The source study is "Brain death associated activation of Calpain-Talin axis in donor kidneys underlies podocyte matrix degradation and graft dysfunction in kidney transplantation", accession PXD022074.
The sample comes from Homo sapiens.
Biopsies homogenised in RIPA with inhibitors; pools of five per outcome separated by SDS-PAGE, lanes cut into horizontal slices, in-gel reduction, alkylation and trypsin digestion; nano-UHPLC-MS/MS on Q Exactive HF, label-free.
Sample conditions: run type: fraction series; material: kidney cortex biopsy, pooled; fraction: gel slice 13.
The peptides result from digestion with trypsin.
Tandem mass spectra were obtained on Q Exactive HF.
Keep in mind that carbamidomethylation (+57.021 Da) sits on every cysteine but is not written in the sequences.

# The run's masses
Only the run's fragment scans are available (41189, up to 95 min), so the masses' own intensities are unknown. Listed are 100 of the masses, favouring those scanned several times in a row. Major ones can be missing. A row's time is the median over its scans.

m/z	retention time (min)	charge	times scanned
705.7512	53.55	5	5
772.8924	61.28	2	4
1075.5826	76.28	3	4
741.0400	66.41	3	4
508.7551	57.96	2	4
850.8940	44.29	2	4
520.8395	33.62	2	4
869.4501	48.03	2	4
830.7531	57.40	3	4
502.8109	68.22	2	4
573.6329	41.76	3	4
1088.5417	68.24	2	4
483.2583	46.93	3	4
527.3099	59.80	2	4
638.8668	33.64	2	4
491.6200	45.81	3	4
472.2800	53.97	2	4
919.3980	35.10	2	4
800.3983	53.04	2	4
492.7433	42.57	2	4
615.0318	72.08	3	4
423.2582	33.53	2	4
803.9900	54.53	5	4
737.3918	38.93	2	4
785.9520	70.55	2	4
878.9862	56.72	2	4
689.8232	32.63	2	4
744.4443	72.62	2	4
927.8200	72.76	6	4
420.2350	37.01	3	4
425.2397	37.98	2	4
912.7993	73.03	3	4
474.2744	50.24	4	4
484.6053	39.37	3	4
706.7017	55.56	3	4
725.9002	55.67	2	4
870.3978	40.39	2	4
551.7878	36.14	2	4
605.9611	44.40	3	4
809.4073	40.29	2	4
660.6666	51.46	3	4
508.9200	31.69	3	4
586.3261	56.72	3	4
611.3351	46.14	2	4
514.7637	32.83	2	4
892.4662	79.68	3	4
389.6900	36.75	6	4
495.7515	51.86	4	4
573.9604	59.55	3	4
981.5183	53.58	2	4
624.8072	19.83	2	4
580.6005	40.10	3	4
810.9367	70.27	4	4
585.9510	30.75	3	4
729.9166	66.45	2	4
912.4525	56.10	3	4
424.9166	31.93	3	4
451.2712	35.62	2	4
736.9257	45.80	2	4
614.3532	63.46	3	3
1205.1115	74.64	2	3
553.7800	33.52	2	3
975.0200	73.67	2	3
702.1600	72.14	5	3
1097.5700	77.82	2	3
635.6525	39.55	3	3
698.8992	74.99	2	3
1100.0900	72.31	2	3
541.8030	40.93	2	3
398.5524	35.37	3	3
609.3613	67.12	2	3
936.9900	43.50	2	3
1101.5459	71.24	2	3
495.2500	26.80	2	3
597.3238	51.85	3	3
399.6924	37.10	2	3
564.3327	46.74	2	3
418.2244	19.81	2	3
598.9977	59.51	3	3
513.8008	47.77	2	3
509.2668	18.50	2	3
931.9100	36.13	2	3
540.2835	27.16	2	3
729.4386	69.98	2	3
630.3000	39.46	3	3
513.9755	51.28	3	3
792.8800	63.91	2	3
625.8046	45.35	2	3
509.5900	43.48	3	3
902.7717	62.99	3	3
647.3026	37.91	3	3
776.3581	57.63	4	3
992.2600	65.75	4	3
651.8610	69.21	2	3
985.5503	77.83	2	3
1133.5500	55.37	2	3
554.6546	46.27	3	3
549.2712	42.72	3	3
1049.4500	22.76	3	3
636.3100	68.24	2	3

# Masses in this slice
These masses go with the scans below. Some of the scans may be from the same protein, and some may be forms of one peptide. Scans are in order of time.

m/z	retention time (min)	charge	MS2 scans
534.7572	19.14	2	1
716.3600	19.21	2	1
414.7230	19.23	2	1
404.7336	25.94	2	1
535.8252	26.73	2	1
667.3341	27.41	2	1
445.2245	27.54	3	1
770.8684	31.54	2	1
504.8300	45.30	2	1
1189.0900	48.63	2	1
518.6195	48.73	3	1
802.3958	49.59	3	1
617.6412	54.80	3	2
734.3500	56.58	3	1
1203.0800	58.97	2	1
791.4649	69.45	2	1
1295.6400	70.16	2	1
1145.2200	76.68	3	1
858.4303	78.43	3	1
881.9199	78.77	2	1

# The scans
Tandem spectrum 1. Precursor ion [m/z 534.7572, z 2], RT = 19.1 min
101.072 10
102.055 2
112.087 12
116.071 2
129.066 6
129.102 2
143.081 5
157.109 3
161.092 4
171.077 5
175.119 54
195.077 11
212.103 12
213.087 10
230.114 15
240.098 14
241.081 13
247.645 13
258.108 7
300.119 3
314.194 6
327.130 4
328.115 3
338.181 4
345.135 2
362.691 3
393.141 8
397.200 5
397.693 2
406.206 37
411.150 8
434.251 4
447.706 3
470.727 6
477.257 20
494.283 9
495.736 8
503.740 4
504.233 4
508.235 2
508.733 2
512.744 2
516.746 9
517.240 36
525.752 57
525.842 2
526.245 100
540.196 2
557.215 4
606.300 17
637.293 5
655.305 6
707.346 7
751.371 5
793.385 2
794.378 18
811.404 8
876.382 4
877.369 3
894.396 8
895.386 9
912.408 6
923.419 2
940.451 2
Peptide candidates:
- QESTEYRR | 99%
Source protein: Vimentin (VIM, P08670)
Peaks accounted for: a1 101.072; imm E 102.055; imm R-NH3 112.087; y1-H2O 157.109; y1 175.119; a2 230.114; b2-H2O 240.098; b2-NH3 241.081; b2 258.108; y2-NH3 314.194; b3-H2O 327.130; b3-NH3 328.115; y5^2+ 362.691; y6-H2O^2+ 397.200; y6-NH3^2+ 397.693; y6^2+ 406.206; b7^2+ 447.706; y7^2+ 470.727; y3-NH3 477.257; y3 494.283; precursor-H2O^2+ 525.752; precursor-NH3^2+ 526.245; b5-H2O 557.215; y4-NH3 606.300; y5-NH3 707.346; y6-NH3 794.378; y6 811.404; b7-H2O 876.382; b7-NH3 877.369; b7 894.396; y7-NH3 923.419; y7 940.451

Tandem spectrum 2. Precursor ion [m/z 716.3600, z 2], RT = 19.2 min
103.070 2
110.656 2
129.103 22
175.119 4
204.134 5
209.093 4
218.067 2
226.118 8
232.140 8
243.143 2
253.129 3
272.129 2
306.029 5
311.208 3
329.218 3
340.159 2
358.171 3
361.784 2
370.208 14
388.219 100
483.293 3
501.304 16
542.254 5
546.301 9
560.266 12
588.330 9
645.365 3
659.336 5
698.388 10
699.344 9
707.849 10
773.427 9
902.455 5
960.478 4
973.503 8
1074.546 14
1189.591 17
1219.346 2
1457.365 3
Peptide candidates:
- NKDTAEQVGKEGR | 99%
Source protein: Ankyrin repeat and SAM domain-containing protein 4B (ANKS4B, Q8N8V4)
Peaks accounted for: y1 175.119; b2-NH3 226.118; y2 232.140; b2 243.143; b3-H2O 340.159; b3 358.171; y5 546.301; y6 645.365; y12^2+ 659.336; precursor-NH3^2+ 707.849; y7 773.427; y8 902.455; y9 973.503; y10 1074.546; y11 1189.591

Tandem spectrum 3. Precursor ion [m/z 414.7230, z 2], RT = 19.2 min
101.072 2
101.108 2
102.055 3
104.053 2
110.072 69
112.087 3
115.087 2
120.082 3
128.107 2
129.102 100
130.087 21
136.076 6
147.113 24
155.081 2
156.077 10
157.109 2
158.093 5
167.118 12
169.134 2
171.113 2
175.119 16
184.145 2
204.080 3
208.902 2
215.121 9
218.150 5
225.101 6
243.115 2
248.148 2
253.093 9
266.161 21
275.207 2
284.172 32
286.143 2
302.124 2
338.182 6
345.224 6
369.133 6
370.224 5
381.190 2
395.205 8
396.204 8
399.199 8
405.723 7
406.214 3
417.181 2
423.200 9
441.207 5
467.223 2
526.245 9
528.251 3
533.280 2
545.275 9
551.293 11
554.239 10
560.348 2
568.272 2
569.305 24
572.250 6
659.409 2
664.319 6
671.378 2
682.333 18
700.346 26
Peptide candidates:
- KMGIDHK | 99%
Source protein: RNA-splicing ligase RtcB homolog (RTCB, Q9Y3I0)
Peaks accounted for: a1 101.108; imm M 104.053; imm H 110.072; y1-H2O 129.102; y1-NH3 130.087; y1 147.113; int(GI) 171.113; b2-NH3 243.115; int(DH) 253.093; y2-H2O 266.161; y2 284.172; y3-H2O 381.190; y3 399.199; precursor-NH3^2+ 406.214; int(MGID) 417.181; int(GIDH) 423.200; b5-NH3 528.251; b5 545.275; y5-H2O 551.293; y5 569.305; b6-H2O 664.319; b6 682.333; y6 700.346

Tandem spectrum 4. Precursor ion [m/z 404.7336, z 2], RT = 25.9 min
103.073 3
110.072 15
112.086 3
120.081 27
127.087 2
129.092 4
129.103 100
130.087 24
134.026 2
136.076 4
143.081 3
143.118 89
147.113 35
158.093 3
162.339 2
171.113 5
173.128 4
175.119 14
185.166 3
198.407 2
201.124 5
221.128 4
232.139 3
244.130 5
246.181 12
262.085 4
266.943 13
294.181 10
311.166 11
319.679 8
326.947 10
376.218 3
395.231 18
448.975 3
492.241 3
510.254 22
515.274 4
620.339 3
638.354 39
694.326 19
Peptide candidates:
- GIKDTFK | 99%
Source protein: Ankyrin repeat and SAM domain-containing protein 4B (ANKS4B, Q8N8V4)
Peaks accounted for: imm F 120.081; y1-H2O 129.103; y1-NH3 130.087; a2 143.118; y1 147.113; b2 171.113; int(KD) 244.130; y2 294.181; y5-NH3^2+ 311.166; y5^2+ 319.679; y6^2+ 376.218; y3 395.231; y4-H2O 492.241; y4 510.254; b5 515.274; y5-H2O 620.339; y5 638.354

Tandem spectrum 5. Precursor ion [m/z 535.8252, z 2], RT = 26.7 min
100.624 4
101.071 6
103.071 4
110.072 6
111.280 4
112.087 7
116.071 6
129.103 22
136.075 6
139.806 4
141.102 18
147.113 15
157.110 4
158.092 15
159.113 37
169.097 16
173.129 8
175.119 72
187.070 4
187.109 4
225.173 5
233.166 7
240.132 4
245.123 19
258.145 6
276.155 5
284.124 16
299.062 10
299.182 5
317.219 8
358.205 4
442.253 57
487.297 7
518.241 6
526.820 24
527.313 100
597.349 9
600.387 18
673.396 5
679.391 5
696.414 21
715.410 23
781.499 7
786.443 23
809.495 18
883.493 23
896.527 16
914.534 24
Peptide candidates:
- RLQQAVLSR | 99%
Source protein: BRISC complex subunit Abraxas 2 (ABRAXAS2, Q15018)
Peaks accounted for: imm Q 101.071; imm R-NH3 112.087; y1-H2O 157.110; y1-NH3 158.092; y1 175.119; y2-NH3 245.123; b5^2+ 299.182; y3-NH3 358.205; precursor-H2O^2+ 526.820; precursor-NH3^2+ 527.313; b5 597.349; y6 673.396; b6-NH3 679.391; b6 696.414; a7 781.499; b7 809.495; b8 896.527; y8 914.534

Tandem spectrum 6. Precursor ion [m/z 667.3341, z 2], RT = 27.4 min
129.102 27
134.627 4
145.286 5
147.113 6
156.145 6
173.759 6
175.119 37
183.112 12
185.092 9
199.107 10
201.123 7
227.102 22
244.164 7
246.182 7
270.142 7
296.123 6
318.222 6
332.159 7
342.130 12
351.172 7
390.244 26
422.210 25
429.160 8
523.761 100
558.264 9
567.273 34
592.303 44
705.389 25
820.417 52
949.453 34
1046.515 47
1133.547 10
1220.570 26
Peptide candidates:
- ISSPEDISDSKR | 99%
Source protein: Ankyrin repeat and SAM domain-containing protein 4B (ANKS4B, Q8N8V4)
Peaks accounted for: y1 175.119; b2-H2O 183.112; int(SP) 185.092; int(PE-CO) 199.107; b2 201.123; int(PE) 227.102; b3-H2O 270.142; int(PED) 342.130; y3 390.244; int(SPED) 429.160; y9^2+ 523.761; y10-H2O^2+ 558.264; y10^2+ 567.273; y5 592.303; y6 705.389; y7 820.417; y8 949.453; y9 1046.515; y10 1133.547; y11 1220.570

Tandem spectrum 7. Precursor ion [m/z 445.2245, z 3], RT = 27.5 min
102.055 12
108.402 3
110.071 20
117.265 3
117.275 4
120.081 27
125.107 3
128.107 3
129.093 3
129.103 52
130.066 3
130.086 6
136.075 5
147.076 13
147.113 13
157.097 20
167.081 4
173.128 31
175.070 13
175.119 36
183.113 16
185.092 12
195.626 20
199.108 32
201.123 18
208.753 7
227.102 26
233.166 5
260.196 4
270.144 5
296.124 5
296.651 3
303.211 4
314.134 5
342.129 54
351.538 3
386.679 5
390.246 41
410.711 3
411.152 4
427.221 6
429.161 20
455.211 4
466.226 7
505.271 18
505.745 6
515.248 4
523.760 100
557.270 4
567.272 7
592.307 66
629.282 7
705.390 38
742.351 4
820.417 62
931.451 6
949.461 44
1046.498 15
Same neutral mass as scan 6, in a different charge state and at about the same time. The peaks in common include scan 6's y3, y5, y6, y7, y8, y9, y9^2+ and y10^2+.
Peptide candidates:
- ISSPEDISDSKR | 99%
Source protein: Ankyrin repeat and SAM domain-containing protein 4B (ANKS4B, Q8N8V4)
Peaks accounted for: imm E 102.055; int(SS-CO) 147.076; int(SP-CO) 157.097; int(SP-H2O) 167.081; a2 173.128; int(SS) 175.070; y1 175.119; b2-H2O 183.113; int(SP) 185.092; y3^2+ 195.626; int(PE-CO) 199.108; b2 201.123; int(PE) 227.102; b3-H2O 270.144; int(SPE-H2O) 296.124; y5^2+ 296.651; y2 303.211; int(SPE) 314.134; int(PED) 342.129; y3 390.246; y7^2+ 410.711; int(SPED) 429.161; int(PEDI) 455.211; y8-H2O^2+ 466.226; y4 505.271; y9-NH3^2+ 515.248; y9^2+ 523.760; y10^2+ 567.272; y5 592.307; b6 629.282; y6 705.390; b7 742.351; y7 820.417; y8-H2O 931.451; y8 949.461; y9 1046.498

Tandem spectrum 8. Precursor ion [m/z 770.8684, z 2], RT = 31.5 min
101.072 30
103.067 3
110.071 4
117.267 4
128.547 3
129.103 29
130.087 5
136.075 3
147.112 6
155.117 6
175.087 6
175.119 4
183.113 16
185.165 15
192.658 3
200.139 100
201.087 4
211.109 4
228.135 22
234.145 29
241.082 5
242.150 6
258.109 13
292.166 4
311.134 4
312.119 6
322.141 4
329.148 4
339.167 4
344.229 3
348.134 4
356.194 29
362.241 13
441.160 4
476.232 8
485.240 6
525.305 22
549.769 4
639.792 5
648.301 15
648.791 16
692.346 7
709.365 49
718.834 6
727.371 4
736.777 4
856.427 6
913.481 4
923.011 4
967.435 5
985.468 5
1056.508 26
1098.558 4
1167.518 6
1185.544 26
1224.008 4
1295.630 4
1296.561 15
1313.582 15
Peptide candidates:
- NLQEAEEW(ox)YKSK | 90%
Source protein: Vimentin (VIM, P08670) (or a close relative)
Peaks accounted for: imm Q 101.072; y1-H2O 129.103; y1-NH3 130.087; imm Y 136.075; y1 147.112; a2 200.139; int(EA) 201.087; b2-NH3 211.109; b2 228.135; y2 234.145; int(LQ) 242.150; int(QE) 258.109; int(YK) 292.166; int(QEA-H2O) 311.134; int(QEA) 329.148; b3-NH3 339.167; y3-H2O 344.229; b3 356.194; y3 362.241; b4 485.240; y4 525.305; y10-H2O^2+ 648.301; y10-NH3^2+ 648.791; y5-H2O 709.365; y5 727.371; y6 856.427; y7-H2O 967.435; y7 985.468; y8 1056.508; y9-H2O 1167.518; y9 1185.544; y10-NH3 1296.561; y10 1313.582

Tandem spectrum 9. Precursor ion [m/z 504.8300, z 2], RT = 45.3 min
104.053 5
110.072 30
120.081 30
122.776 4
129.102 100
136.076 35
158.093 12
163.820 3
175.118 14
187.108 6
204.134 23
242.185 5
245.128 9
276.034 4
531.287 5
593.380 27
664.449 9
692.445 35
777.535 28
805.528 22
Peptide candidates:
- (ac)-LRPIAVIKG | 35%
Source protein: RNA-splicing ligase RtcB homolog (RTCB, Q9Y3I0), if the peptide is right
Peaks accounted for: y2-NH3 187.108; y2 204.134; b5 593.380; a6 664.449; b6 692.445; a7 777.535; b7 805.528

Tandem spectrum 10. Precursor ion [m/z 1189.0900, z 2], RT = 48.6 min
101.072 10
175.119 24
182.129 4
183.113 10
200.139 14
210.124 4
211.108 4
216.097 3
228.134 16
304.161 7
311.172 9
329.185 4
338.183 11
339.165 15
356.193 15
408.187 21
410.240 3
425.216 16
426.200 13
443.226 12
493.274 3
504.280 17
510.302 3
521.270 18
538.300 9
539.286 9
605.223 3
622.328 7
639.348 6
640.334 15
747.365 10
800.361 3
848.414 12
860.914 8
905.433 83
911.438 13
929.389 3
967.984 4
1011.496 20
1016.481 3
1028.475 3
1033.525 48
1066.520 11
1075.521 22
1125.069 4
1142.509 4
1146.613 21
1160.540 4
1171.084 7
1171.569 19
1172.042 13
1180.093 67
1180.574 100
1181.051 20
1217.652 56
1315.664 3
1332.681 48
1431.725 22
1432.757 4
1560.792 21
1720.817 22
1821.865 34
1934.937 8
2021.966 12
Peptide candidates:
- QVQSLTCEVDALKGTNESLER | 99%
Source protein: Vimentin (VIM, P08670)
Peaks accounted for: a1 101.072; y1 175.119; a2 200.139; b2-H2O 210.124; b2-NH3 211.108; int(QS) 216.097; b2 228.134; y2 304.161; int(QSL-H2O) 311.172; int(QSL) 329.185; b3-H2O 338.183; b3-NH3 339.165; b3 356.193; b4-H2O 425.216; b4-NH3 426.200; b4 443.226; y4 504.280; b5-H2O 538.300; b5-NH3 539.286; b6-H2O 639.348; b6-NH3 640.334; y6 747.365; b7-NH3 800.361; y7 848.414; y15^2+ 860.914; y8 905.433; y16^2+ 911.438; y17^2+ 967.984; y18^2+ 1011.496; b9-NH3 1028.475; y9 1033.525; y19-H2O^2+ 1066.520; y19^2+ 1075.521; y20^2+ 1125.069; b10-H2O 1142.509; y10 1146.613; b10 1160.540; precursor-H2O^2+ 1180.093; precursor-NH3^2+ 1180.574; y11 1217.652; y12-NH3 1315.664; y12 1332.681; y14 1560.792; y15 1720.817; y16 1821.865; y17 1934.937; y18 2021.966

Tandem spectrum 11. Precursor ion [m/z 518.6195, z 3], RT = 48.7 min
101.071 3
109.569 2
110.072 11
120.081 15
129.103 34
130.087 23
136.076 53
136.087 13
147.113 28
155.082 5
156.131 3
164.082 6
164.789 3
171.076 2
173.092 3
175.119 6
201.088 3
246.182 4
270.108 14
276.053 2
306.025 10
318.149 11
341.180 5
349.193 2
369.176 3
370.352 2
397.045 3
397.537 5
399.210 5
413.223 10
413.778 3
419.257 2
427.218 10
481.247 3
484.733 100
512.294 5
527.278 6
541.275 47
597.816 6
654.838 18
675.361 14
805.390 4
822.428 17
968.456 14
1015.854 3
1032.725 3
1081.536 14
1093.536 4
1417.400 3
Peptide candidates:
- (+26)-HLREYQDLLNVK | 85%
Source protein: Vimentin (VIM, P08670) (or a close relative)
Peaks accounted for: imm Q 101.071; imm H 110.072; y1-H2O 129.103; y1-NH3 130.087; imm Y 136.076; a1 136.087; y1 147.113; b1 164.082; y2 246.182; b6^2+ 427.218; b7^2+ 484.733; b8^2+ 541.275; b9^2+ 597.816; b10^2+ 654.838; b7 968.456; b8 1081.536

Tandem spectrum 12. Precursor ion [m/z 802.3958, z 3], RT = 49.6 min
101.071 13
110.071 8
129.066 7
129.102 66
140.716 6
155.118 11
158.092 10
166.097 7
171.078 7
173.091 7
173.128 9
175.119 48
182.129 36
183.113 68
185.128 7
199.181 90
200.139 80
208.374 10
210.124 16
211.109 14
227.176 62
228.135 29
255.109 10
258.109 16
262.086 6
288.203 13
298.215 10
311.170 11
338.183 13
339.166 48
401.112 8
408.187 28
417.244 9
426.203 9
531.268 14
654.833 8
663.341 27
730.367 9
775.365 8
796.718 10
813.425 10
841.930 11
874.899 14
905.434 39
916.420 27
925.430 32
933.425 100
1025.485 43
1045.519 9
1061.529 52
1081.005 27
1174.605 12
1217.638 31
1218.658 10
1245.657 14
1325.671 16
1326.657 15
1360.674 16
Relative to scan 10, the neutral mass is about 28.00 Da heavier. The peaks in common include that scan's b2 and y1. Moved by the same mass: scan 10's y6 to 775.365, y8 to 933.425, y9 to 1061.529, y10 to 1174.605, y11 to 1245.657.
Peptide candidates:
- QVQSLTCEVDALKGTNES(fo)LER | 80%
Source protein: Vimentin (VIM, P08670), if the peptide is right
Peaks accounted for: a1 101.071; y1-NH3 158.092; y1 175.119; int(AL) 185.128; a2 200.139; b2-H2O 210.124; b2-NH3 211.109; b2 228.135; int(TC) 262.086; b3-H2O 338.183; b3-NH3 339.166; y3 417.244; b4-NH3 426.203; y9^2+ 531.268; y13^2+ 730.367; y6 775.365; precursor-NH3^3+ 796.718; y15^2+ 874.899; y16-H2O^2+ 916.420; y16^2+ 925.430; y8 933.425; y18^2+ 1025.485; y9 1061.529; y19-NH3^2+ 1081.005; y10 1174.605; y11 1245.657; b12-H2O 1326.657; y12 1360.674

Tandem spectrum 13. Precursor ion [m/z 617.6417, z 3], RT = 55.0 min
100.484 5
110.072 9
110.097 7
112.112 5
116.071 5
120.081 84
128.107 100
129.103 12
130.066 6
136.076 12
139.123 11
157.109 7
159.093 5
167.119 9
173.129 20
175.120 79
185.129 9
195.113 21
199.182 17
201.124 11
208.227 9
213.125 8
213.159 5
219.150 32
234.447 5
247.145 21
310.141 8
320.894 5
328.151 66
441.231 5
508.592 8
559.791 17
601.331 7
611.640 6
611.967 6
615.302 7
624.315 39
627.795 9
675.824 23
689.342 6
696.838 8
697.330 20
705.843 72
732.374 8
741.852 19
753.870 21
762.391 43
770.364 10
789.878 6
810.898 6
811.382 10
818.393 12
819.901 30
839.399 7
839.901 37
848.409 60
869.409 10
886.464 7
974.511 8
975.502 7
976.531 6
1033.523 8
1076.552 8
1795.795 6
Peptide candidates:
- (ac)-LGDLYEEEMRELRR | 80%
Source protein: Vimentin (VIM, P08670), if the peptide is right
Peaks accounted for: a1 128.107; imm Y 136.076; y1-H2O 157.109; y1 175.120; a2 185.129; b2-H2O 195.113; b2 213.125; b3-H2O 310.141; b3 328.151; b4 441.231; y11^3+ 508.592; y8^2+ 559.791; precursor-H2O^3+ 611.640; precursor-NH3^3+ 611.967; y9-H2O^2+ 615.302; y9^2+ 624.315; y10-H2O^2+ 696.838; y10-NH3^2+ 697.330; y10^2+ 705.843; y11-NH3^2+ 753.870; y11^2+ 762.391; y12-H2O^2+ 810.898; y12-NH3^2+ 811.382; y12^2+ 819.901; y13-H2O^2+ 839.399; y13-NH3^2+ 839.901; y13^2+ 848.409

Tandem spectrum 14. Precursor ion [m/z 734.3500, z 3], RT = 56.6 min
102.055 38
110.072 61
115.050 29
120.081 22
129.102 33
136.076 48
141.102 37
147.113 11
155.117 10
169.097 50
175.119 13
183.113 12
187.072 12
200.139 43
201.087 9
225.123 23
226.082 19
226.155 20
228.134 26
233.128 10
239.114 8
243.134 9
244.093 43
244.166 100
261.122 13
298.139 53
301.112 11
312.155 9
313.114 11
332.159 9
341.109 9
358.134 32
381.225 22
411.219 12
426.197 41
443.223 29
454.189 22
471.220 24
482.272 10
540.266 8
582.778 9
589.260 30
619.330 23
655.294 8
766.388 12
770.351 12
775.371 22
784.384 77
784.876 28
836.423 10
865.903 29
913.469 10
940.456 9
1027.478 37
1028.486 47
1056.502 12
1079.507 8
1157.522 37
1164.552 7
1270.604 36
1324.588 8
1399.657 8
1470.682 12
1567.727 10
Peptide candidates:
- GGENIYPAELEDFFHTHPK | 99%
Source protein: Medium-chain acyl-CoA ligase ACSF2, mitochondrial (ACSF2, Q96CM8)
Peaks accounted for: imm E 102.055; imm H 110.072; b2 115.050; imm F 120.081; y1-H2O 129.102; imm Y 136.076; int(PA-CO) 141.102; y1 147.113; int(PA) 169.097; int(GE) 187.072; int(NI-CO) 200.139; int(AE) 201.087; int(EL-H2O) 225.123; b3-H2O 226.082; y2-H2O 226.155; int(NI) 228.134; y4-NH3^2+ 233.128; int(HT) 239.114; int(EL) 243.134; b3 244.093; y2 244.166; int(YP) 261.122; int(PAE) 298.139; int(GEN) 301.112; int(YPA) 332.159; b4-NH3 341.109; b4 358.134; y3 381.225; a5 443.223; b5-NH3 454.189; b5 471.220; y4 482.272; int(PAELE) 540.266; y5 619.330; int(PAELED) 655.294; y6 766.388; y13-H2O^2+ 775.371; y13^2+ 784.384; y14^2+ 865.903; y7 913.469; b10-NH3 1027.478; y8 1028.486; y9 1157.522; y10 1270.604; y11 1399.657; y12 1470.682; y13 1567.727

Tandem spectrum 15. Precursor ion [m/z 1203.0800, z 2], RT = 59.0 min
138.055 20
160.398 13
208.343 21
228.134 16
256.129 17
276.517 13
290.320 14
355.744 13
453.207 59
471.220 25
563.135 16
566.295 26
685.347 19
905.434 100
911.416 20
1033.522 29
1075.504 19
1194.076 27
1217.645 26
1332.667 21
Peptide candidates:
- (fo)-QVQSLTCEVDALKGTNESLER | 35%
Source protein: Vimentin (VIM, P08670), if the peptide is right
Peaks accounted for: a2 228.134; b2 256.129; b4-H2O 453.207; b4 471.220; b5-H2O 566.295; b6 685.347; y8 905.434; y9 1033.522; y19^2+ 1075.504; precursor-H2O^2+ 1194.076; y11 1217.645; y12 1332.667

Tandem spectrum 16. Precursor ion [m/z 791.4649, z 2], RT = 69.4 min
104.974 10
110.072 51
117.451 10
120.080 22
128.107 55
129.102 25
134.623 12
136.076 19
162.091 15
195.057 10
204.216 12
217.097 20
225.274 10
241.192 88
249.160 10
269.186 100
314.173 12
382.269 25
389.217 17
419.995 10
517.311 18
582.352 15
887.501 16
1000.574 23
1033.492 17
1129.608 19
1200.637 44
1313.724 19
Peptide candidates:
- (ac)-ILLAELEQLKGQGK | 75%
Source protein: Vimentin (VIM, P08670), if the peptide is right
Peaks accounted for: a1 128.107; y1-H2O 129.102; a2 241.192; b2 269.186; int(LAE) 314.173; b3 382.269; y4 389.217; y5 517.311; b5 582.352; y8 887.501; y9 1000.574; y10 1129.608; y11 1200.637; y12 1313.724

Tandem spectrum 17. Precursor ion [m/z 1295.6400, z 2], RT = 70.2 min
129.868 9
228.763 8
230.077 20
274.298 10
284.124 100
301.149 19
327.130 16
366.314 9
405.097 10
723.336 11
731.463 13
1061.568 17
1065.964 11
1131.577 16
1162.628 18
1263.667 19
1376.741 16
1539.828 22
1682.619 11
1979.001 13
Peptide candidates:
- DGGVPADPDNIYLTTGASDGISTILK | 90%
Source protein: Alanine aminotransferase 2 (GPT2, Q8TD30)
Peaks accounted for: b3 230.077; int(PAD) 284.124; int(PDN) 327.130; y7 731.463; y11 1061.568; y22^2+ 1131.577; y12 1162.628; y13 1263.667; y14 1376.741; y15 1539.828; y19 1979.001

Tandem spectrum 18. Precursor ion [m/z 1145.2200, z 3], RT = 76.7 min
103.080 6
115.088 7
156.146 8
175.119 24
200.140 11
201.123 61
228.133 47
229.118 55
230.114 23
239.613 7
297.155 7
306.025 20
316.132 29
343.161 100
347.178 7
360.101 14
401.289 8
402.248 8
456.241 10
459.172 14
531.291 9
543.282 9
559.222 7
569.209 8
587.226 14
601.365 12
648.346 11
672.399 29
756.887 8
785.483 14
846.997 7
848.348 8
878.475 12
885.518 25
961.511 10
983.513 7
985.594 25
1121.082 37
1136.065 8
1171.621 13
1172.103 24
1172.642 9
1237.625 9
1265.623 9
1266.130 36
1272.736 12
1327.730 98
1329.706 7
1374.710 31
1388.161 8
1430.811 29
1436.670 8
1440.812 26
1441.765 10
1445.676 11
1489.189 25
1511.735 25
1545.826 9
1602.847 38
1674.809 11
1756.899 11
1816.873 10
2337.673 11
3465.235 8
Peptide candidates:
- DLNLSDEDGMTPTLLAAYHGNLEALEIICSR isolated at M+2 | 80%
- DLNLSDEDGMTPTLLAAYHGN(deam)LEALEIICSR isolated at M+1 | 10%
Either deamidation, or the instrument picked a heavier isotope.
Source protein: Ankyrin repeat and SAM domain-containing protein 4B (ANKS4B, Q8N8V4)
Fragments explained for the leading candidate: y1 175.119; a2 201.123; b2 229.118; b3 343.161; int(DED) 360.101; b4 456.241; b5 543.282; y5 648.346; y8 961.511; y20^2+ 1121.082; y21^2+ 1171.621; y23^2+ 1265.623; y23^2+ M+1 1266.130; y12 1374.710; y26-NH3^2+ 1436.670; y13 1511.735; y14 1674.809; y16 1816.873

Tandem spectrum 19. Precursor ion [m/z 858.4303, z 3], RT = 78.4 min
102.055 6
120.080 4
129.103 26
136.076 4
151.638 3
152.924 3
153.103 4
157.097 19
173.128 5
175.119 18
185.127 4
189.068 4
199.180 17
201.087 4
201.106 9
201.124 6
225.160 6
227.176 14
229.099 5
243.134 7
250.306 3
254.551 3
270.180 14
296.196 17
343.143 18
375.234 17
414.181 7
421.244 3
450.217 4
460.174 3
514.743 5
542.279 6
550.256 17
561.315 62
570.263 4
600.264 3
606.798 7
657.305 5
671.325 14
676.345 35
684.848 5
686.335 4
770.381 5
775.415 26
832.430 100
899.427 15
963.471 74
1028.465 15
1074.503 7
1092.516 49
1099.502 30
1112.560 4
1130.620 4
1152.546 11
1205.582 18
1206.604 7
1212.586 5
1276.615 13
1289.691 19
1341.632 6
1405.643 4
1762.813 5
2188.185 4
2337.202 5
Peptide candidates:
- GVIPMNAKDLEEALEMGVDWSLR | 99%
Source protein: RNA-splicing ligase RtcB homolog (RTCB, Q9Y3I0)
Peaks accounted for: imm E 102.055; a2 129.103; b2 157.097; int(SL-CO) 173.128; y1 175.119; int(AL) 185.127; int(MG) 189.068; int(EA) 201.087; int(PM-CO) 201.106; int(SL) 201.124; int(PM) 229.099; int(LE) 243.134; b3 270.180; int(PMN) 343.143; y3 375.234; int(PMNA) 414.181; int(PMNAK) 542.279; y4 561.315; int(PMNAKD) 657.305; y5 676.345; b13^2+ 684.848; y6 775.415; y7 832.430; y8 963.471; y9-H2O 1074.503; y9 1092.516; y20^2+ 1152.546; y10 1205.582; y11 1276.615; y15 1762.813

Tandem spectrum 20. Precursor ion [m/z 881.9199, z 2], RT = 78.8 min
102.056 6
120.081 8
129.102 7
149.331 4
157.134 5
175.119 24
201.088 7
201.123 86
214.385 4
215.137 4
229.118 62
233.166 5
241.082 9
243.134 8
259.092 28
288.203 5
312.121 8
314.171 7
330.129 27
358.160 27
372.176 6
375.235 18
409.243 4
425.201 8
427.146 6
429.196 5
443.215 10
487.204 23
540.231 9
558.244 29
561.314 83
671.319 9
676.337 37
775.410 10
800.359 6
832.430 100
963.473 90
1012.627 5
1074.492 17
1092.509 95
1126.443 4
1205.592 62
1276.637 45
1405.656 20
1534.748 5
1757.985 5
Compared with scan 19, this peptide measures about 810.44 Da lighter. Shared peaks include that scan's y4, y5, y6, y7, y8, y9, y10 and y11.
Peptide candidates:
- DLEEALEMGVDWSLR | 99%
Source protein: RNA-splicing ligase RtcB homolog (RTCB, Q9Y3I0)
Peaks accounted for: imm E 102.056; y1 175.119; int(EA) 201.088; a2 201.123; int(LE-CO) 215.137; b2 229.118; int(EE-H2O) 241.082; int(LE) 243.134; int(EE) 259.092; y2 288.203; int(EEA-H2O) 312.121; int(EAL) 314.171; int(EEA) 330.129; b3 358.160; int(LEE) 372.176; y3 375.235; int(LEEA) 443.215; b4 487.204; b5-H2O 540.231; b5 558.244; y4 561.314; b6 671.319; y5 676.337; y6 775.410; b7 800.359; y7 832.430; y8 963.473; y9-H2O 1074.492; y9 1092.509; y10 1205.592; y11 1276.637

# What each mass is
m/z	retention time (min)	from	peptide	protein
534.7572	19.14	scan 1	QESTEYRR	VIM
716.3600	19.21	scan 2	NKDTAEQVGKEGR	ANKS4B
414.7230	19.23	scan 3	KMGIDHK	RTCB
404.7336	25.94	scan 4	GIKDTFK	ANKS4B
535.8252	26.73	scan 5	RLQQAVLSR	ABRAXAS2
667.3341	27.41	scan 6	ISSPEDISDSKR	ANKS4B
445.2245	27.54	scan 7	ISSPEDISDSKR	ANKS4B
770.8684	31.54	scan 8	NLQEAEEW(ox)YKSK	VIM (or a close relative)
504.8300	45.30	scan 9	(ac)-LRPIAVIKG (only a guess)	RTCB, if the peptide is right
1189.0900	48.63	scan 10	QVQSLTCEVDALKGTNESLER	VIM
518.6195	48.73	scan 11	(+26)-HLREYQDLLNVK	VIM (or a close relative)
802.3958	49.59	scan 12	QVQSLTCEVDALKGTNES(fo)LER (uncertain)	VIM, if the peptide is right
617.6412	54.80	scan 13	(ac)-LGDLYEEEMRELRR (uncertain)	VIM, if the peptide is right
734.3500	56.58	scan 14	GGENIYPAELEDFFHTHPK	ACSF2
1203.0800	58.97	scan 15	(fo)-QVQSLTCEVDALKGTNESLER (only a guess)	VIM, if the peptide is right
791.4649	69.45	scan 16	(ac)-ILLAELEQLKGQGK (uncertain)	VIM, if the peptide is right
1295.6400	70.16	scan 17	DGGVPADPDNIYLTTGASDGISTILK	GPT2
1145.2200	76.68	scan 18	DLNLSDEDGMTPTLLAAYHGNLEALEIICSR isolated at M+2 (uncertain)	ANKS4B
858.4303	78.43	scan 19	GVIPMNAKDLEEALEMGVDWSLR	RTCB
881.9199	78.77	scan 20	DLEEALEMGVDWSLR	RTCB

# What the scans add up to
- Scans 1, 8, 10 and 11: 4 peptides of Vimentin (VIM, P08670). These scans cover residues 283-294, 314-342 and 379-390 of its 466 residues. 2 of the peptides could also come from a close relative. Scans 12, 13, 15 and 16 may belong here too.
- Scans 2, 4, 6, 7 and 18: 4 peptides of Ankyrin repeat and SAM domain-containing protein 4B (ANKS4B, Q8N8V4). These scans cover residues 24-54, 200-206, 212-224 and 281-292 of its 417 residues.
- Scans 3, 19 and 20: 3 peptides of RNA-splicing ligase RtcB homolog (RTCB, Q9Y3I0). These scans cover residues 159-181 and 245-251 of its 505 residues. Scan 9 may belong here too.